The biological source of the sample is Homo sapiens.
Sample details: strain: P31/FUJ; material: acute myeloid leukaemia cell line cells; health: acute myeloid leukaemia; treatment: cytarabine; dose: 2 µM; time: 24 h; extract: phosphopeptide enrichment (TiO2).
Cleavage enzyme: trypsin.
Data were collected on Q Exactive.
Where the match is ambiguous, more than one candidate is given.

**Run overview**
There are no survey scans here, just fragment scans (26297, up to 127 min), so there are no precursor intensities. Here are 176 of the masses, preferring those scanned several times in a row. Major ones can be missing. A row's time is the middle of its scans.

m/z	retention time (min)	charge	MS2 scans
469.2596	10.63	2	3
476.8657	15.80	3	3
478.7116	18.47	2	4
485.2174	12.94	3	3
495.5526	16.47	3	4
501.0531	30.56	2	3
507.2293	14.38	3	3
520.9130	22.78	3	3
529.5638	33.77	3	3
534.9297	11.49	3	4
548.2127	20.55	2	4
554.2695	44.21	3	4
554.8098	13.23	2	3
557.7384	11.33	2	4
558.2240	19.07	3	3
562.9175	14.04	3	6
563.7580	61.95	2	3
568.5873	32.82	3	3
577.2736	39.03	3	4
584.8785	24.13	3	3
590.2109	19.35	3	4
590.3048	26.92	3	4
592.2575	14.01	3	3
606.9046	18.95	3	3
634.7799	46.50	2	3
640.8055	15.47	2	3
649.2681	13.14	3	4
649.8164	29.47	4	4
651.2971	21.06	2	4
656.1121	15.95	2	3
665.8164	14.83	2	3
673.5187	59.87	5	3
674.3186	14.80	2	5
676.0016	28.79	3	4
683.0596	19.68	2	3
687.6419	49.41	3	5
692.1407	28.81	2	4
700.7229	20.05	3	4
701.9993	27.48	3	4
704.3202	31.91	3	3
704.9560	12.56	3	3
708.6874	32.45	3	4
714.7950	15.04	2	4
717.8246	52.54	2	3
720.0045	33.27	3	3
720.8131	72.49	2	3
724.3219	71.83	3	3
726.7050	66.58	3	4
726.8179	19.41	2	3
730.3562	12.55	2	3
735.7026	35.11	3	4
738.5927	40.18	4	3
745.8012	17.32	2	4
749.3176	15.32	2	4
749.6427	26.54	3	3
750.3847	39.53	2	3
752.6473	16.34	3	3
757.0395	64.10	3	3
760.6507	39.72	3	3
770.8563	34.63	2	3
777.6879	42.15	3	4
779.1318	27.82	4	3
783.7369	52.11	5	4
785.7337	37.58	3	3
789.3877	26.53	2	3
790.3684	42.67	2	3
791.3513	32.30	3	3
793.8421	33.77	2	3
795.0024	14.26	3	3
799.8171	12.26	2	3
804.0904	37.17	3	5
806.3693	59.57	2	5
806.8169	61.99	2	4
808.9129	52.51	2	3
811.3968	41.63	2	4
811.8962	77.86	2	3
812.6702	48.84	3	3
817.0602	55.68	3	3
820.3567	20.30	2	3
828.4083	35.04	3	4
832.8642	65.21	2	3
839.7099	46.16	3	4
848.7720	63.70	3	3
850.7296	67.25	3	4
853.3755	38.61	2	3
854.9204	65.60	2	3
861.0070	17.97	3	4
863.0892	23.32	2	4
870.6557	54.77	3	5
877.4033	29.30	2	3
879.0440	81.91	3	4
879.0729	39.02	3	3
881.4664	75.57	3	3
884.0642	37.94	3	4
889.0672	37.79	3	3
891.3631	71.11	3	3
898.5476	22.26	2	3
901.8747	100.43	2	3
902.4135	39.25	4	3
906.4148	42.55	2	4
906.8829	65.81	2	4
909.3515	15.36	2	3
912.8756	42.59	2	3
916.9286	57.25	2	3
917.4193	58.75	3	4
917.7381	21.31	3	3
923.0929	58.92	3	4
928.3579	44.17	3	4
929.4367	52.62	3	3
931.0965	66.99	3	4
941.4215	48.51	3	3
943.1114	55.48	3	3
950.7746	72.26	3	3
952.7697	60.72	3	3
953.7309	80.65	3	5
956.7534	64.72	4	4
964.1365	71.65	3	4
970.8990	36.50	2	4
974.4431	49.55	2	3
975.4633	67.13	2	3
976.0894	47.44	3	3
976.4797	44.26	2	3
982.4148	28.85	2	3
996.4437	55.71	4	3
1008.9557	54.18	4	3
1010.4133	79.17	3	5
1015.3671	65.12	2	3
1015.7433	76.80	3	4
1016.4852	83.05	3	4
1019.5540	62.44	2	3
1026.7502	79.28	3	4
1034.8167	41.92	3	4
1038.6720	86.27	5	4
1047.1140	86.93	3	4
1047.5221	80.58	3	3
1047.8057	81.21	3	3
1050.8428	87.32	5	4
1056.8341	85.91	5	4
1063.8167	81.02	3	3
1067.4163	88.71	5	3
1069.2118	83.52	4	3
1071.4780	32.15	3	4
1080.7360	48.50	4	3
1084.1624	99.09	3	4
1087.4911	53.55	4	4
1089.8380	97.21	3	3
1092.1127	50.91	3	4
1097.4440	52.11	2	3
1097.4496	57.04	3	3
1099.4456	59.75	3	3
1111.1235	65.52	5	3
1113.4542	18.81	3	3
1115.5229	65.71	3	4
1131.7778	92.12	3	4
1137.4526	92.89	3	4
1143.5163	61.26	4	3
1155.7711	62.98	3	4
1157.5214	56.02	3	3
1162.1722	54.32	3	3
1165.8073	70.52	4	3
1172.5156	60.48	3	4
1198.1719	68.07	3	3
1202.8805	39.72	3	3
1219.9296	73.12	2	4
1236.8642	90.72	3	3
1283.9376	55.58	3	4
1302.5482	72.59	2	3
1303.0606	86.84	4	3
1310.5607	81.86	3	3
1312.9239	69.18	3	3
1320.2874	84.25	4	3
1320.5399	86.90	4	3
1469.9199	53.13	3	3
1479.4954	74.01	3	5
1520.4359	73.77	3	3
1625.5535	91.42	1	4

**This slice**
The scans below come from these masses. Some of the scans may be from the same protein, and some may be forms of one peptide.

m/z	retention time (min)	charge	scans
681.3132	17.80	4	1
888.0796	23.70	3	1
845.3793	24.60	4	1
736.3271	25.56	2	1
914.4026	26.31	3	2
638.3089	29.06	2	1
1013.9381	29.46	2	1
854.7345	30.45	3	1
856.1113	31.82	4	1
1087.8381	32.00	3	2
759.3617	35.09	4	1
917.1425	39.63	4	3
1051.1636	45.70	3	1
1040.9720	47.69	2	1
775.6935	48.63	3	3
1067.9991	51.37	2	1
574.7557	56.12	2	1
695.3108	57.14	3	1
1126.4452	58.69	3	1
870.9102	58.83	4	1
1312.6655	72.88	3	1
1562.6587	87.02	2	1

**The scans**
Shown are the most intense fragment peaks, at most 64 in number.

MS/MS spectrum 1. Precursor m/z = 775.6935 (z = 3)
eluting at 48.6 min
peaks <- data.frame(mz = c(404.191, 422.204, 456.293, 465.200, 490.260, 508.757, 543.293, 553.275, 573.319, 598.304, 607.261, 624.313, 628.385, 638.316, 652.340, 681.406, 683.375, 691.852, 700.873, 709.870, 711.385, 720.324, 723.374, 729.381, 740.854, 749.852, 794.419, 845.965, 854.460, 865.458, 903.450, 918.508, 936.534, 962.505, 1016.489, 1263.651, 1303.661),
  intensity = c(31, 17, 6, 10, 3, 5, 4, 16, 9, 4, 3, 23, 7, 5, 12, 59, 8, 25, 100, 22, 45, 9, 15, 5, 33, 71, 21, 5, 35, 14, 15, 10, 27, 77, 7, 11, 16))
Assigned peaks: {"y4": 456.293, "y6 +PQ": 681.406, "y9 +PGT[Phospho]": 1016.489, "y9 2+": 508.757, "y15 2+": 749.852, "y18 2+ +PPL": 903.450, "y9-H3PO4": 918.508, "y14-H3PO4": 1303.661, "y14-H3PO4 2+": 652.340, "y15-H3PO4 2+": 700.873, "y15-H2O 2+": 740.854, "y18-H3PO4 2+": 854.460, "b5-H3PO4": 422.204, "b8-H3PO4": 729.381}
Potential peptides:
1. SS[Phospho]PPAPPLPPGSGSPGT[Phospho]PQALPR 0.35
2. SS[Phospho]PPAPPLPPGSGS[Phospho]PGTPQALPR 0.30
3. S[Phospho]SPPAPPLPPGSGSPGT[Phospho]PQALPR 0.10
4. S[Phospho]SPPAPPLPPGSGS[Phospho]PGTPQALPR 0.05
Localization is not certain.
From: SH3 domain-binding protein 1 (SH3BP1, Q9Y3L3)

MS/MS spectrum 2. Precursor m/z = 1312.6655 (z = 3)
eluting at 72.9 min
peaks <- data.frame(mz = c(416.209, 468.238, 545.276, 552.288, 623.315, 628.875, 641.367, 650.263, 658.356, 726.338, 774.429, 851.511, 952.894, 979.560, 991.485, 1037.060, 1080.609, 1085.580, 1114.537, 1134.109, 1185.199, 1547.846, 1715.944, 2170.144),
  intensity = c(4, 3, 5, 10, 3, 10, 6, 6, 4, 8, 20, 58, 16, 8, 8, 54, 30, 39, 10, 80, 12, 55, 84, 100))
Assigned peaks: {"y5": 641.367, "y7 +PL": 851.511, "y8 +Q": 979.560, "y9 +T": 1080.609, "y13": 1547.846, "y13 2+": 774.429, "y15 +PA": 1715.944, "y18 2+ +PPY": 1037.060, "y19 +P": 2170.144, "y19 2+": 1085.580, "y20 2+ +P": 1134.109, "b4": 416.209, "b5-H2O": 545.276, "b6-H2O": 658.356, "internal-PPPYPA": 623.315}
Potential peptides:
1. SQLSFLPTEAQAQVS[Phospho]PPPPYPAPQELTQPLLQQPR as its M+2 isotope 0.40
2. SQLSFLPT[Phospho]EAQAQVSPPPPYPAPQELTQPLLQQPR as its M+2 isotope 0.20
3. SQLS[Phospho]FLPTEAQAQVSPPPPYPAPQELTQPLLQQPR as its M+2 isotope 0.15
4. S[Phospho]QLSFLPTEAQAQVSPPPPYPAPQELTQPLLQQPR as its M+2 isotope 0.10
Localization is not certain.
From: CREB-regulated transcription coactivator 3 (CRTC3, Q6UUV7)

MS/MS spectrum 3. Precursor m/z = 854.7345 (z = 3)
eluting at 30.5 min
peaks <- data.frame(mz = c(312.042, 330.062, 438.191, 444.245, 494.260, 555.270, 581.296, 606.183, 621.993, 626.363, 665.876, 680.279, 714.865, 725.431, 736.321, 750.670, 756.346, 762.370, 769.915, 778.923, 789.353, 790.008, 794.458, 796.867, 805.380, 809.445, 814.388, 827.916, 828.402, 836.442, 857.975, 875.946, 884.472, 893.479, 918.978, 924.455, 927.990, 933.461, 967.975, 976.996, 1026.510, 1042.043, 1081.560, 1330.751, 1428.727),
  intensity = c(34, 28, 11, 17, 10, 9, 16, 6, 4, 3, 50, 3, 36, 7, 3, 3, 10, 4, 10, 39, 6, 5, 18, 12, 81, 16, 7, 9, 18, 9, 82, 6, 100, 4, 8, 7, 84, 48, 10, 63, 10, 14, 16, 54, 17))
Assigned peaks: {"y4": 444.245, "y12": 1428.727, "y12 2+": 714.865, "y14 2+ +PE": 827.916, "y16 2+ +PN": 933.461, "y18 2+ +VS": 1026.510, "y12-H3PO4": 1330.751, "y12-H3PO4 2+": 665.876, "y14-H3PO4 2+": 778.923, "y16-H3PO4 2+": 884.472, "y16-H2O 2+": 924.455, "y17-H3PO4 2+": 927.990, "y17-H2O 2+": 967.975, "y19-H3PO4 2+": 1042.043}
Potential peptides:
1. T[Phospho]SLEVSPNPEPPEKPVRT[Phospho]PEAK 0.50
2. TS[Phospho]LEVSPNPEPPEKPVRT[Phospho]PEAK 0.40
Localization is not certain.
From: Bridging integrator 2 (BIN2, Q9UBW5)

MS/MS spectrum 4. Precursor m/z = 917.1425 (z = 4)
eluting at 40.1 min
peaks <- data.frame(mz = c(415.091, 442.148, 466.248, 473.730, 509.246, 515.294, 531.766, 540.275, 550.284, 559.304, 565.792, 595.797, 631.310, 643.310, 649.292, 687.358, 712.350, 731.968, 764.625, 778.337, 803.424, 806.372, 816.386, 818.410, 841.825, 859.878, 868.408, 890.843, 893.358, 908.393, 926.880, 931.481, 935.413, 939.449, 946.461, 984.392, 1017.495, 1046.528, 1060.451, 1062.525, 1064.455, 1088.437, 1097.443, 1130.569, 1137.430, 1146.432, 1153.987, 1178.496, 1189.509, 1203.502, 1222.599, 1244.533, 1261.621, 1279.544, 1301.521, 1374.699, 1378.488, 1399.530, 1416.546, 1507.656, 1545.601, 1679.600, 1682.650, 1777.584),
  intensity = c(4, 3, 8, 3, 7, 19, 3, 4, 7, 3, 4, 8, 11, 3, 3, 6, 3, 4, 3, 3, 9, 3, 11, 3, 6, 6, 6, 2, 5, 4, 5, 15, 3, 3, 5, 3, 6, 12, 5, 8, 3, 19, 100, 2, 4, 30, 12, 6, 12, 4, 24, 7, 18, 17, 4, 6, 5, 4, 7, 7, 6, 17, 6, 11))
Assigned peaks: {"y4": 515.294, "y7 +GED": 816.386, "y9 +ED": 1060.451, "y20 2+": 1146.432, "y20 3+": 764.625, "b5": 550.284, "b8 +PGV": 803.424, "b9 +Q": 931.481, "b9 2+": 466.248, "b10 +M": 1062.525, "b10 2+": 531.766, "b11 2+ +Q": 595.797, "b12 +A": 1261.621, "b12 2+": 631.310, "b13 +I": 1374.699, "y12-H3PO4": 1301.521, "y13-H3PO4": 1416.546, "y14-H3PO4": 1545.601, "y15-H3PO4": 1682.650, "y15-H3PO4 2+": 841.825, "y17-H3PO4 2+": 926.880, "y18-H3PO4 2+": 984.392, "y20-H3PO4 2+": 1097.443, "y20-H2O 2+": 1137.430, "y21-H3PO4 2+": 1153.987, "y22-H3PO4 2+": 1189.509, "internal-PEDAVH": 649.292}
Potential peptides:
1. MLPHAPGVQMQAIPEDAVHEDS[Phospho]GDEDGEDPDKR 0.99
From: Histone deacetylase 2 (HDAC2, Q92769)

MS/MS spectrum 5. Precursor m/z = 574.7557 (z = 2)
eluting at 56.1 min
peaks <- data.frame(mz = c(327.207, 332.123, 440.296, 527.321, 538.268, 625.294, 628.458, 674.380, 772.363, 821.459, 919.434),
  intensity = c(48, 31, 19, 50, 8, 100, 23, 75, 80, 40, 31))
Assigned peaks: {"y4": 538.268, "y5 +S": 625.294, "y6 +F": 772.363, "y7 +F": 919.434, "y3-H3PO4": 327.207, "y5-H3PO4": 527.321, "y6-H3PO4": 674.380, "y7-H3PO4": 821.459}
Potential peptides:
1. DNFFSLT[Phospho]PK 0.99
From: Shugoshin 2 (SGO2, Q562F6)

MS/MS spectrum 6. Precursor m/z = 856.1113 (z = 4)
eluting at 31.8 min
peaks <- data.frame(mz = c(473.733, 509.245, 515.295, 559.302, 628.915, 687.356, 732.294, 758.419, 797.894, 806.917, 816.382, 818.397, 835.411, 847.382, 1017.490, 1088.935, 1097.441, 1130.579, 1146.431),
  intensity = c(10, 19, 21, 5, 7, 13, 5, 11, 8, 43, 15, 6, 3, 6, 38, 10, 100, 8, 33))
Against scan 4, this peptide measures about 244.12 Da lighter. Recurring here: that scan's y4, y7 and y20 2+. Shifted by that mass, divided by the ion's charge: scan 4's b8 to 559.302 (b6 here), b9 to 687.356 (b7 here), b10 to 818.397 (b8 here), b11 2+ to 473.733 (b9 2+ here), b12 to 1017.490 (b10 here).
Assigned peaks: {"y4": 515.295, "y7 +GED": 816.382, "y20 2+": 1146.431, "b6": 559.302, "b7 +Q": 687.356, "b8 +M": 818.397, "b9 2+ +Q": 473.733, "b10 +A": 1017.490, "b10 2+": 509.245, "b11 +I": 1130.579, "y20-H3PO4 2+": 1097.441}
Potential peptides:
1. PHAPGVQMQAIPEDAVHEDS[Phospho]GDEDGEDPDKR 0.90
From: Histone deacetylase 2 (HDAC2, Q92769)

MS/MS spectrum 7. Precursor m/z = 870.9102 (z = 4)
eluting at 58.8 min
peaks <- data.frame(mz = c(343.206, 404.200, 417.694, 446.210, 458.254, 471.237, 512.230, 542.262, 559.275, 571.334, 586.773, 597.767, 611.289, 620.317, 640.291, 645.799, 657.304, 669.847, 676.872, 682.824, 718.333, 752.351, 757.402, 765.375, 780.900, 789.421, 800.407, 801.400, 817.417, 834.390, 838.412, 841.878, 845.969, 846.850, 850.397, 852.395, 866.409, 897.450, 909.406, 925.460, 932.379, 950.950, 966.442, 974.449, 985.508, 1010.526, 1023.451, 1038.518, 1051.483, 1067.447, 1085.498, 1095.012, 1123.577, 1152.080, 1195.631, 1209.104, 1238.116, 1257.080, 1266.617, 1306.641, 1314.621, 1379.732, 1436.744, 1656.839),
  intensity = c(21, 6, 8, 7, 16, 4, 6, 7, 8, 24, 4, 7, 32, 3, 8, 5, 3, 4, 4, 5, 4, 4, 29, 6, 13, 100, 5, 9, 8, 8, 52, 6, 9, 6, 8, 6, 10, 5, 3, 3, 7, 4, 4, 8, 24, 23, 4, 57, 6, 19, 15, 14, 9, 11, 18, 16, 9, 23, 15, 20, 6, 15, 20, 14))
Assigned peaks: {"y3 +APR": 343.206, "y6 +WLD": 757.402, "y8 +DL": 985.508, "y10 +PI": 1195.631, "y12 +PS": 1379.732, "y13 +G": 1436.744, "y14 2+ +Y": 800.407, "y15 +G": 1656.839, "y16 2+ +H": 897.450, "y20 2+": 1038.518, "y22 2+ +GL": 1123.577, "y23 2+ +G": 1152.080, "y25 2+ +GG": 1209.104, "b4": 471.237, "b5 +A": 542.262, "b6-H3PO4": 611.289, "b8-H3PO4": 765.375, "b9-H3PO4": 852.395, "b9-H2O": 932.379, "b10-H3PO4": 909.406, "b11-H3PO4": 966.442, "b12-H3PO4": 1023.451, "b12-H3PO4 2+": 512.230, "b15-H3PO4 2+": 597.767, "b17-H3PO4 2+": 682.824, "b29-H3PO4 2+": 1257.080, "parent-H2O 4+": 866.409}
Potential peptides:
1. RNEAAS[Phospho]PGSGGGGGGLGPGAHGYGPSPIDLWLDAPR 0.95
2. RNEAASPGS[Phospho]GGGGGGLGPGAHGYGPSPIDLWLDAPR 0.05
Localization is not certain.
From: Homeobox protein Hox-A10 (HOXA10, P31260)

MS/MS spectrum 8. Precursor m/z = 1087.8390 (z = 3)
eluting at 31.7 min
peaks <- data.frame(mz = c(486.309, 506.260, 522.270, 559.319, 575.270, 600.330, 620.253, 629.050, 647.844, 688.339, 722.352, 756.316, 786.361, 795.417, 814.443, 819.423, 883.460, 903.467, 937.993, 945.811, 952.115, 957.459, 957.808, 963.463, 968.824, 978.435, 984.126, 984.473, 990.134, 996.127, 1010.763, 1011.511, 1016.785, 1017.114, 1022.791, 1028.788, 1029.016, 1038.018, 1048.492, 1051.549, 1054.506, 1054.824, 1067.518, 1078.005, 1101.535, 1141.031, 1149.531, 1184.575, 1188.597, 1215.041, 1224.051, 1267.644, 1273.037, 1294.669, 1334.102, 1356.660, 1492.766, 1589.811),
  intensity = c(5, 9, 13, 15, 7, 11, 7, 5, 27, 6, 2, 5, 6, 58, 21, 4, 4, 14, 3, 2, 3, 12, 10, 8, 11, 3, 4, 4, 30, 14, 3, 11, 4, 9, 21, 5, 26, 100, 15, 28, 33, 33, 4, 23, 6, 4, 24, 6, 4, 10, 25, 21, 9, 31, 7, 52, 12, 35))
Assigned peaks: {"y5": 559.319, "y8 +PAS": 814.443, "y11 +PAS[Phospho]": 1149.531, "y11 2+": 575.270, "b6": 600.330, "b11": 1101.535, "b12 +S": 1188.597, "b14 +PA": 1356.660, "b24 2+": 1224.051, "y9-H3PO4": 883.460, "y11-H3PO4": 1051.549, "b24-H2O 2+": 1215.041, "parent-H3PO4 3+": 1054.824}
Potential peptides:
1. KASVVDPSTESSPAPQEGSEQPAS[Phospho]PASPLSSR as its M+1 isotope 0.85
From: TBC1 domain family member 9B (TBC1D9B, Q66K14)

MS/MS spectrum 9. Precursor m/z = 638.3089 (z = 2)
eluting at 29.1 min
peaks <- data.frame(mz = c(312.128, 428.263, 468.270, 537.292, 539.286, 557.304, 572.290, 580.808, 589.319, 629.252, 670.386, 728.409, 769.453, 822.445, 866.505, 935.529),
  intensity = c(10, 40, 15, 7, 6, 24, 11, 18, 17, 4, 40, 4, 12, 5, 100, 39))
Assigned peaks: {"y4": 428.263, "y5 +E": 557.304, "y6 +L": 670.386, "y7 +V": 769.453, "y8 +P": 866.505, "y5-H2O": 539.286, "y9-H3PO4": 935.529, "y9-H3PO4 2+": 468.270, "y10-H2O 2+": 572.290, "b3-H3PO4": 312.128, "parent-H3PO4 2+": 589.319}
Potential peptides:
1. NQS[Phospho]PVLEPVGR 0.99
From: Ribosomal protein S6 kinase alpha-3 (RPS6KA3, P51812)

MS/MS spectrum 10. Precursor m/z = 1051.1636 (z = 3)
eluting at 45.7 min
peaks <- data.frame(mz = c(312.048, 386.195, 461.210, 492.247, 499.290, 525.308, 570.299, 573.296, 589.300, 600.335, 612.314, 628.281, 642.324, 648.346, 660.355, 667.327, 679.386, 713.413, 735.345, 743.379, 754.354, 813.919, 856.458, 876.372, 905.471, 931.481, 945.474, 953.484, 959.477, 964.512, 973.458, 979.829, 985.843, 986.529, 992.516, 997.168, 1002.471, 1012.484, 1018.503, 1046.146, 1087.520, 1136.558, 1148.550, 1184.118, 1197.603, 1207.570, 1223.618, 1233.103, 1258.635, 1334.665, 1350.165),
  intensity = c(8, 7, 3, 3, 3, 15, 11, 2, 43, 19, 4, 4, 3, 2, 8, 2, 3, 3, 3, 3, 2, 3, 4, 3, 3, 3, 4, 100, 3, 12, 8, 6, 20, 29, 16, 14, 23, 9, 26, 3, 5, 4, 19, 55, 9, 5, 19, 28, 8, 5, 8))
Assigned peaks: {"y4": 492.247, "y5 +P": 589.300, "y10": 1148.550, "b4": 499.290, "b9": 973.458, "b12 +ATL": 1258.635, "b15 2+ +PDR": 813.919, "b18 2+ +PLS[Phospho]": 1002.471, "y5-CH4SO": 525.308, "y6-H2O": 642.324, "y7-H3PO4": 743.379, "y8-H3PO4": 856.458, "y25-H3PO4 2+": 1334.665, "b18-H3PO4 2+": 953.484, "b22-H3PO4 2+": 1197.603, "b23-H3PO4 2+": 1233.103, "parent-H3PO4 3+": 1018.503}
Potential peptides:
1. KQELANSSDATLPDRPLS[Phospho]PPLT[Phospho]APPTM[Oxidation]K 0.90
From: Rap1 GTPase-activating protein 2 (RAP1GAP2, Q684P5)

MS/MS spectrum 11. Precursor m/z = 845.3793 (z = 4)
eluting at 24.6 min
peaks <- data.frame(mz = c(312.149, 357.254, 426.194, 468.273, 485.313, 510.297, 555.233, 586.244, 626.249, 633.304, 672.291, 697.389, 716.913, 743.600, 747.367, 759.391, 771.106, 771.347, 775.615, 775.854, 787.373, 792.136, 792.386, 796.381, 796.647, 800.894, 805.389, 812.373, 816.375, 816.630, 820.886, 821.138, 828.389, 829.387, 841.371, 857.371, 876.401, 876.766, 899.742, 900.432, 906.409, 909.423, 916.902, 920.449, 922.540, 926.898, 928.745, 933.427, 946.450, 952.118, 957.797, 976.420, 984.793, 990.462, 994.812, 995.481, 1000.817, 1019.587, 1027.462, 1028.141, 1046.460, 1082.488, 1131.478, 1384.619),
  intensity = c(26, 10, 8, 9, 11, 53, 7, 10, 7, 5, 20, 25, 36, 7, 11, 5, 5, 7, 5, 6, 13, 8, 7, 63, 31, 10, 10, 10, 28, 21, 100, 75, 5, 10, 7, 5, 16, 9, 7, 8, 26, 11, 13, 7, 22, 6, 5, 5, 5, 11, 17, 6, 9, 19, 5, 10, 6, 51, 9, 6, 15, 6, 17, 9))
Assigned peaks: {"y3 +PLK": 357.254, "y4 +Q": 485.313, "y6 +PD": 697.389, "y8 +PK": 922.540, "y9 +P": 1019.587, "y9 2+": 510.297, "y13 2+": 716.913, "y23 3+": 909.423, "y25 3+ +NE": 990.462, "y4-NH3": 468.273, "b4-H3PO4": 426.194, "b5-H3PO4": 555.233, "b12-H3PO4": 1384.619, "b14-H3PO4 2+": 841.371, "b19-H3PO4 2+": 1131.478, "parent-H3PO4 4+": 820.886, "parent-H3PO4 4+ isotope": 821.138}
Potential peptides:
1. S[Phospho]LENETLNKEEDC[Carbamidomethyl]HS[Phospho]PTSKPPKPDQPLK 0.65
2. SLENET[Phospho]LNKEEDC[Carbamidomethyl]HS[Phospho]PTSKPPKPDQPLK 0.10
3. S[Phospho]LENET[Phospho]LNKEEDC[Carbamidomethyl]HSPTSKPPKPDQPLK 0.05
Localization is not certain.
From: Eukaryotic translation initiation factor 4B (EIF4B, P23588)

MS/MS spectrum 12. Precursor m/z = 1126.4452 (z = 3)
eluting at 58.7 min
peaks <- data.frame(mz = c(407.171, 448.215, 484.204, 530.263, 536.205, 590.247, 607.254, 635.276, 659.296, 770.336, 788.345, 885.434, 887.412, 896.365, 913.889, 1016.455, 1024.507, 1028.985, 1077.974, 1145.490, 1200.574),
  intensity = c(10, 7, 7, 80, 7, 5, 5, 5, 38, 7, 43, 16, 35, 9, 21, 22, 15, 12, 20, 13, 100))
Assigned peaks: {"y4": 530.263, "y5 +E": 659.296, "y6 +E": 788.345, "y7 +V": 887.412, "y8 +E": 1016.455, "y9 +E": 1145.490, "b4": 536.205, "b5 +V": 635.276, "b8 +FGG": 896.365, "y6-H2O": 770.336, "y15-H3PO4 2+": 913.889, "internal-EPQE": 484.204}
Potential peptides:
1. YQDEVFGGFVT[Phospho]EPQEES[Phospho]EEEVEEPEER as its M+1 isotope 0.90
From: Ras GTPase-activating protein-binding protein 1 (G3BP1, Q13283)

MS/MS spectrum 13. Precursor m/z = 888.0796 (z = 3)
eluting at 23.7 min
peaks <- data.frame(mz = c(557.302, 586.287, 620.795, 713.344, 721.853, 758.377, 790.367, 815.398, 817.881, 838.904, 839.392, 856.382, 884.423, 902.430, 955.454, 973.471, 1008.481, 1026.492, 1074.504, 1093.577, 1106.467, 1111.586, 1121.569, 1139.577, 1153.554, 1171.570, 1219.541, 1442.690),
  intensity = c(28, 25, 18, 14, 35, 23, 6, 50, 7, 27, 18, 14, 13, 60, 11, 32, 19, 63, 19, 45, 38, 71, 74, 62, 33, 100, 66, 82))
Assigned peaks: {"y5": 557.302, "y8 +GGS": 758.377, "y9 +G": 815.398, "y10 +S": 902.430, "y11 +A": 973.471, "y12 +T": 1074.504, "y13 +P": 1171.570, "y13 2+": 586.287, "y16 +PSS": 1442.690, "y16 2+": 721.853, "b11": 1106.467, "b12 +I": 1219.541, "y10-H2O": 884.423, "y11-H2O": 955.454, "y13-H2O": 1153.554, "y14-H2O 2+": 620.795, "b11-H3PO4": 1008.481, "b12-H3PO4": 1121.569}
Potential peptides:
1. ATAS[Phospho]PRPSSGNIPSSPTASGGGSPTSPR as its M+1 isotope 0.60
2. ATASPRPSS[Phospho]GNIPSSPTASGGGSPTSPR as its M+1 isotope 0.10
3. ATASPRPS[Phospho]SGNIPSSPTASGGGSPTSPR as its M+1 isotope 0.10
4. AT[Phospho]ASPRPSSGNIPSSPTASGGGSPTSPR as its M+1 isotope 0.10
Localization is not certain.
From: Bridging integrator 2 (BIN2, Q9UBW5)

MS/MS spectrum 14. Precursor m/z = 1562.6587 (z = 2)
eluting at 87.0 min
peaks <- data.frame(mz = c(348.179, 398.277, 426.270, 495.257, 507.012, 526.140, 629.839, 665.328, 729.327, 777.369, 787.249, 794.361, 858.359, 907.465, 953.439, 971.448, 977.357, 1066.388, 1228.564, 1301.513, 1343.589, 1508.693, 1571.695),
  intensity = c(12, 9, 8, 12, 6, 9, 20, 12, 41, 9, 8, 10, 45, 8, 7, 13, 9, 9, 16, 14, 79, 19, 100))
Assigned peaks: {"y4": 495.257, "y6 +SM[Oxidation]": 729.327, "y7 +E": 858.359, "y8 +I": 971.448, "y10 +EQ": 1228.564, "y11 +D": 1343.589, "y13 +DI": 1571.695, "b5": 426.270, "b10": 1066.388, "y6-CH4SO": 665.328, "y8-H2O": 953.439, "a5": 398.277}
Potential peptides:
1. AALGLQDS[Phospho]DDEDAAVDIDEQIESM[Oxidation]FNSK as its M+2 isotope 0.90
From: Probable ATP-dependent RNA helicase DDX46 (DDX46, Q7L014)

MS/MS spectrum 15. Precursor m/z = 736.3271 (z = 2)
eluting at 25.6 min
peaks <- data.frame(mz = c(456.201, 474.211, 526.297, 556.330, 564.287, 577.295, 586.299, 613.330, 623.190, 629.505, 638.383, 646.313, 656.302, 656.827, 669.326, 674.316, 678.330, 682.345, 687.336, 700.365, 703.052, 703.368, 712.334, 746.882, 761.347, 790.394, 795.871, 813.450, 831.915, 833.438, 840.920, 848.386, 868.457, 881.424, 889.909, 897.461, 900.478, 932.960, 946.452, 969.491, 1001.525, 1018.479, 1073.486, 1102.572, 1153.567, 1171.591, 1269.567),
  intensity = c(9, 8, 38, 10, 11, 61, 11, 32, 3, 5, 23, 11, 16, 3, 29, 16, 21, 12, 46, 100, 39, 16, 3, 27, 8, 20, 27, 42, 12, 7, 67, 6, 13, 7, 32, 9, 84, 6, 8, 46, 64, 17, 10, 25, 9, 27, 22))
Assigned peaks: {"y5": 526.297, "y6 +S": 613.330, "y7 +S": 700.365, "y8 +I": 813.450, "y9 +S": 900.478, "y10 +T": 1001.525, "y11 +T": 1102.572, "y12 +S[Phospho]": 1269.567, "y7-H2O": 682.345, "y12-H3PO4": 1171.591, "y12-H3PO4 2+": 586.299, "b7-H3PO4": 674.316, "b8-H3PO4": 761.347, "b9-H3PO4": 848.386, "b11-H3PO4": 1073.486, "parent-H3PO4 2+": 687.336}
Potential peptides:
1. AMS[Phospho]TTSISSPQPGK 0.95
From: Drebrin-like protein (DBNL, Q9UJU6)

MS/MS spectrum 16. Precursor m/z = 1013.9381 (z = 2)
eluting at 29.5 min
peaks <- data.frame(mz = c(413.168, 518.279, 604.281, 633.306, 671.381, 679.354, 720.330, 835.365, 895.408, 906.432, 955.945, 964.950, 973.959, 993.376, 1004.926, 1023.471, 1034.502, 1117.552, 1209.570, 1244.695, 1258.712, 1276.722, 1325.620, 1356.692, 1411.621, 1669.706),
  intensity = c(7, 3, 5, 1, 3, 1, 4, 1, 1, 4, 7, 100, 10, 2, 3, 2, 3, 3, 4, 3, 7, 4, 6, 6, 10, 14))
Assigned peaks: {"y4": 518.279, "y5 +D": 633.306, "y6 +S": 720.330, "y8 +SV": 906.432, "y10 +GA": 1034.502, "y13 +GAY": 1325.620, "b8": 993.376, "b5-H3PO4": 604.281, "b8-H3PO4": 895.408, "b10-H3PO4": 1023.471, "b12-H3PO4": 1209.570, "b14-H3PO4": 1411.621, "b16-H3PO4": 1669.706, "b16-H3PO4 2+": 835.365, "parent-H3PO4 2+": 964.950, "parent-H2O 2+": 1004.926}
Potential peptides:
1. S[Phospho]QRYSGAYGASVSDEELK 0.50
2. SQRYS[Phospho]GAYGASVSDEELK 0.40
Localization is not certain.
From: MICOS complex subunit MIC19 (CHCHD3, Q9NX63)

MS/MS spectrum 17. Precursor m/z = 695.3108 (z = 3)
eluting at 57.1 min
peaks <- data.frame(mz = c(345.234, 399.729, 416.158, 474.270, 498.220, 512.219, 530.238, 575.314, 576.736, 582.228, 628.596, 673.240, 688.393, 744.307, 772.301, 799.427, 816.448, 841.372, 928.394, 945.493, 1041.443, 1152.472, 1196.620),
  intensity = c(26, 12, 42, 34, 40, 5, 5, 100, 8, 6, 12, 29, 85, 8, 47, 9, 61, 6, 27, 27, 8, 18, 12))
Assigned peaks: {"y4": 474.270, "y5 +T": 575.314, "y6 +L": 688.393, "y7 +Q": 816.448, "y8 +E": 945.493, "b3 +DHY": 416.158, "b5 +PC[Carbamidomethyl]": 673.240, "b6 +V": 772.301, "y7-NH3": 799.427, "y7-H2O 2+": 399.729, "b9-H3PO4": 1041.443, "a6": 744.307}
Potential peptides:
1. DHYPC[Carbamidomethyl]VSS[Phospho]LEQLTELGR 0.60
2. DHYPC[Carbamidomethyl]VS[Phospho]SLEQLTELGR 0.40
Localization is not certain.
From: Cytoskeleton-associated protein 2 (CKAP2, Q8WWK9)

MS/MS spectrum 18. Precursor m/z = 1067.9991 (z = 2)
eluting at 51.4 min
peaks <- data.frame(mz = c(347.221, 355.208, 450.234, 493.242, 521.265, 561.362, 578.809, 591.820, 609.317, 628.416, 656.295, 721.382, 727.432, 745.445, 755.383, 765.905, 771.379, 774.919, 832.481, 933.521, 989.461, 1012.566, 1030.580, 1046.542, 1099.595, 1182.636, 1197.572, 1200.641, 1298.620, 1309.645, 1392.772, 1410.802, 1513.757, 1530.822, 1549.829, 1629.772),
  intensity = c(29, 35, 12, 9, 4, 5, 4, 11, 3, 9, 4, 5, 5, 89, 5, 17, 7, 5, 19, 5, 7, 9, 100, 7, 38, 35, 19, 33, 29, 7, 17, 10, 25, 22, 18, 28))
Assigned peaks: {"y5": 561.362, "y7 +PS": 745.445, "y8 +S": 832.481, "y9 +T": 933.521, "y10 +P": 1030.580, "y11 +S[Phospho]": 1197.572, "y12 +T": 1298.620, "y7-H2O": 727.432, "y10-H2O": 1012.566, "y11-H3PO4": 1099.595, "y12-H3PO4": 1200.641, "y14-H3PO4": 1410.802}
Potential peptides:
1. TATVSS[Phospho]PLTS[Phospho]PTSPSTLSLK 0.45
2. TATVS[Phospho]SPLTS[Phospho]PTSPSTLSLK 0.25
3. TAT[Phospho]VSSPLTS[Phospho]PTSPSTLSLK 0.10
4. T[Phospho]ATVSSPLTS[Phospho]PTSPSTLSLK 0.05
Localization is not certain.
From: Bridging integrator 2 (BIN2, Q9UBW5)

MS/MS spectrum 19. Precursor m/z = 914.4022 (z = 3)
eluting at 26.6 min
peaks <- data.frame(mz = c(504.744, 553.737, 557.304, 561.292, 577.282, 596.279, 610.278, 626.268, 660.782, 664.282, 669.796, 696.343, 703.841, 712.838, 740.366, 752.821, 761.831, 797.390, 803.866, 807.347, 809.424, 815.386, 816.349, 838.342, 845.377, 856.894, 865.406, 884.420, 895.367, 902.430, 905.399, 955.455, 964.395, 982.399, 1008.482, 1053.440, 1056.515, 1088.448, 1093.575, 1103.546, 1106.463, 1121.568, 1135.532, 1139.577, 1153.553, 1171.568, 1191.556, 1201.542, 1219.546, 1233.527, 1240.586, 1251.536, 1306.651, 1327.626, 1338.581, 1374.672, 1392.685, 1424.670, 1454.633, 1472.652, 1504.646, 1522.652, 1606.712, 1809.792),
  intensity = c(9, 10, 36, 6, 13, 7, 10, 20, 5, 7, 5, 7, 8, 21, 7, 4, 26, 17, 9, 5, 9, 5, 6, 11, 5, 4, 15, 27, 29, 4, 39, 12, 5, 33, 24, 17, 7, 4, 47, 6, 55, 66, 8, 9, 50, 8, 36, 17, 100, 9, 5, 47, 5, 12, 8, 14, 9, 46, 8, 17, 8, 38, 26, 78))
Assigned peaks: {"y5": 557.304, "y8 +GGS[Phospho]": 838.342, "y9 +G": 895.367, "y10 +S": 982.399, "y11 +A": 1053.440, "y13 +PT": 1251.536, "y13 2+": 626.268, "y14 +S": 1338.581, "y16 +PS": 1522.652, "y16 2+": 761.831, "b6": 664.282, "b11": 1106.463, "b11 2+": 553.737, "b12 +I": 1219.546, "b12 2+": 610.278, "y8-H3PO4": 740.366, "y9-H3PO4": 797.390, "y10-H3PO4": 884.420, "y10-H2O": 964.395, "y11-H3PO4": 955.455, "y12-H3PO4": 1056.515, "y13-H3PO4": 1153.553, "y13-H2O": 1233.527, "y13-H3PO4 2+": 577.282, "y14-H3PO4": 1240.586, "y14-H2O 2+": 660.782, "y15-H3PO4": 1327.626, "y16-H3PO4": 1424.670, "y16-H2O": 1504.646, "y16-H3PO4 2+": 712.838, "y16-H2O 2+": 752.821, "b11-H3PO4": 1008.482, "b11-H2O": 1088.448, "b11-H3PO4 2+": 504.744, "b12-H3PO4": 1121.568, "b12-H2O": 1201.542, "b12-H3PO4 2+": 561.292, "b15-H3PO4": 1392.685, "b15-H2O": 1472.652, "a12": 1191.556}
Potential peptides:
1. ATAS[Phospho]PRPSSGNIPSSPTASGGGS[Phospho]PTSPR 0.70
2. AT[Phospho]ASPRPSSGNIPSSPTASGGGS[Phospho]PTSPR 0.15
Localization is not certain.
From: Bridging integrator 2 (BIN2, Q9UBW5)

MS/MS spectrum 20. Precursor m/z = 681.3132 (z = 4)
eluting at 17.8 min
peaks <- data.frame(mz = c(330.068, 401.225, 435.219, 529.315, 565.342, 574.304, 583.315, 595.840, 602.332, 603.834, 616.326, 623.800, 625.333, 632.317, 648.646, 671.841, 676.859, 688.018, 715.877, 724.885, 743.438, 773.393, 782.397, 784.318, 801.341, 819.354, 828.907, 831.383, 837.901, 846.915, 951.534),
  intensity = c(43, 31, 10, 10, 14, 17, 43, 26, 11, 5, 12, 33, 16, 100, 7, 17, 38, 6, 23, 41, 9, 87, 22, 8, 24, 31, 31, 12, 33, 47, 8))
Assigned peaks: {"y4": 529.315, "y6 +TL": 743.438, "y8 +HA": 951.534, "y10 2+ +S[Phospho]Q": 623.800, "y14 2+": 831.383, "b8": 819.354, "y11-H3PO4 2+": 625.333, "y13-H3PO4 2+": 724.885, "y14-H3PO4 2+": 782.397, "y15-H3PO4 2+": 846.915, "b8-H2O": 801.341}
Potential peptides:
1. SEKNEGSSIEDAQTS[Phospho]QHATLKPER 0.80
2. SEKNEGSSIEDAQT[Phospho]SQHATLKPER 0.10
Localization is not certain.
From: CASP8-associated protein 2 (CASP8AP2, Q9UKL3)

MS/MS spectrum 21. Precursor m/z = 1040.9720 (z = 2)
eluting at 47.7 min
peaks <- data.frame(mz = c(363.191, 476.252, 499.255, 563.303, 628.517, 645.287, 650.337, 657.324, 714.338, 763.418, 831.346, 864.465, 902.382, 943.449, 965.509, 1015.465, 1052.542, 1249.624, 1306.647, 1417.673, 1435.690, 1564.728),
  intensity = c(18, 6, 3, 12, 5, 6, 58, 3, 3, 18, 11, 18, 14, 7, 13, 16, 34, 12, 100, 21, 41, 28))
Assigned peaks: {"y3 +SEK": 363.191, "y5 +SL": 563.303, "y6 +S": 650.337, "y7 +I": 763.418, "y8 +T": 864.465, "y9 +T": 965.509, "y10 +S": 1052.542, "y12-H3PO4": 1249.624, "y13-H3PO4": 1306.647, "y14-H3PO4": 1435.690, "y15-H3PO4": 1564.728}
Potential peptides:
1. SLAFEEGS[Phospho]QSTTISSLSEK 0.98
From: Serine-protein kinase ATM (ATM, Q13315)

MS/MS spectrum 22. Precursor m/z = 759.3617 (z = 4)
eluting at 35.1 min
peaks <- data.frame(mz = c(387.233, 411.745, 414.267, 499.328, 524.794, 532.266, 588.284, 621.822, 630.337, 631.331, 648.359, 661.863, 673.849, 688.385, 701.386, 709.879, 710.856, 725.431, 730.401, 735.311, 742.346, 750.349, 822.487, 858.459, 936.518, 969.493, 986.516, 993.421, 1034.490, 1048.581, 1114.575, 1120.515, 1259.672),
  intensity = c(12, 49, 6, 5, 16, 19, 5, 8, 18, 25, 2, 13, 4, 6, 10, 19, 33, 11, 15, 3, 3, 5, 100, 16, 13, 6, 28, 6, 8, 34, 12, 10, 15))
Assigned peaks: {"y4": 499.328, "y6 +PE": 725.431, "y7 +P": 822.487, "y7 2+": 411.745, "y9 +PE": 1048.581, "y9 2+": 524.794, "y11 +PN": 1259.672, "y11 2+": 630.337, "y12 2+ +S": 673.849, "y11-NH3 2+": 621.822}
Potential peptides:
1. AS[Phospho]LGTGTAS[Phospho]PRTSLEVSPNPEPPEKPVR 0.10
2. ASLGTGTAS[Phospho]PRTSLEVS[Phospho]PNPEPPEKPVR 0.05
3. ASLGTGTAS[Phospho]PRTS[Phospho]LEVSPNPEPPEKPVR 0.05
4. ASLGT[Phospho]GTAS[Phospho]PRTSLEVSPNPEPPEKPVR 0.05
Localization is not certain.
From: Bridging integrator 2 (BIN2, Q9UBW5), if the peptide is right

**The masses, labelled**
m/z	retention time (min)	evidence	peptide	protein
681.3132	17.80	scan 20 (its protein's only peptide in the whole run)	SEKNEGSSIEDAQTS[Phospho]QHATLKPER (site uncertain)	CASP8AP2 (rests on one peptide)
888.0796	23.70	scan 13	ATAS[Phospho]PRPSSGNIPSSPTASGGGSPTSPR as its M+1 isotope (site uncertain)	BIN2
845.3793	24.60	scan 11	S[Phospho]LENETLNKEEDC[Carbamidomethyl]HS[Phospho]PTSKPPKPDQPLK (site uncertain)	EIF4B
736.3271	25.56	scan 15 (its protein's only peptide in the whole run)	AMS[Phospho]TTSISSPQPGK	DBNL (rests on one peptide)
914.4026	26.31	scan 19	ATAS[Phospho]PRPSSGNIPSSPTASGGGS[Phospho]PTSPR (site uncertain)	BIN2
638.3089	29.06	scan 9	NQS[Phospho]PVLEPVGR	RPS6KA3
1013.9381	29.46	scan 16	S[Phospho]QRYSGAYGASVSDEELK (site uncertain)	CHCHD3
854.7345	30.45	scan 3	T[Phospho]SLEVSPNPEPPEKPVRT[Phospho]PEAK (site uncertain)	BIN2
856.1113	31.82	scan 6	PHAPGVQMQAIPEDAVHEDS[Phospho]GDEDGEDPDKR	HDAC2
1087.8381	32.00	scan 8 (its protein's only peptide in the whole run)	KASVVDPSTESSPAPQEGSEQPAS[Phospho]PASPLSSR as its M+1 isotope	TBC1D9B (rests on one peptide)
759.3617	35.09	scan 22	AS[Phospho]LGTGTAS[Phospho]PRTSLEVSPNPEPPEKPVR (only a guess)	BIN2, if the peptide is right
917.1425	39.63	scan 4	MLPHAPGVQMQAIPEDAVHEDS[Phospho]GDEDGEDPDKR	HDAC2
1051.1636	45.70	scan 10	KQELANSSDATLPDRPLS[Phospho]PPLT[Phospho]APPTM[Oxidation]K	RAP1GAP2
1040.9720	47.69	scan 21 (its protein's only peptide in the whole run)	SLAFEEGS[Phospho]QSTTISSLSEK	ATM (rests on one peptide)
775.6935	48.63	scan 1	SS[Phospho]PPAPPLPPGSGSPGT[Phospho]PQALPR (site uncertain)	SH3BP1
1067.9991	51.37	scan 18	TATVSS[Phospho]PLTS[Phospho]PTSPSTLSLK (site uncertain)	BIN2
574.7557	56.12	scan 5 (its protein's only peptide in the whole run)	DNFFSLT[Phospho]PK	SGO2 (rests on one peptide)
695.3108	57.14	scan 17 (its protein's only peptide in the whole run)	DHYPC[Carbamidomethyl]VSS[Phospho]LEQLTELGR (site uncertain)	CKAP2 (rests on one peptide)
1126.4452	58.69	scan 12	YQDEVFGGFVT[Phospho]EPQEES[Phospho]EEEVEEPEER as its M+1 isotope	G3BP1
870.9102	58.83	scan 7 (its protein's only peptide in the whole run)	RNEAAS[Phospho]PGSGGGGGGLGPGAHGYGPSPIDLWLDAPR (site uncertain)	HOXA10 (rests on one peptide)
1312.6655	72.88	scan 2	SQLSFLPTEAQAQVS[Phospho]PPPPYPAPQELTQPLLQQPR as its M+2 isotope (site uncertain)	CRTC3
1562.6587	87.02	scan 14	AALGLQDS[Phospho]DDEDAAVDIDEQIESM[Oxidation]FNSK as its M+2 isotope	DDX46

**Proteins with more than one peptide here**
- Scans 3, 13, 18 and 19: 3 peptides of Bridging integrator 2 (BIN2, Q9UBW5). These scans cover residues 268-287, 422-449 and 461-482 of its 565 residues. Scan 22 may belong here too.
- Scans 4 and 6: 2 peptides of Histone deacetylase 2 (HDAC2, Q92769). These scans cover residues 373-405 of its 488 residues.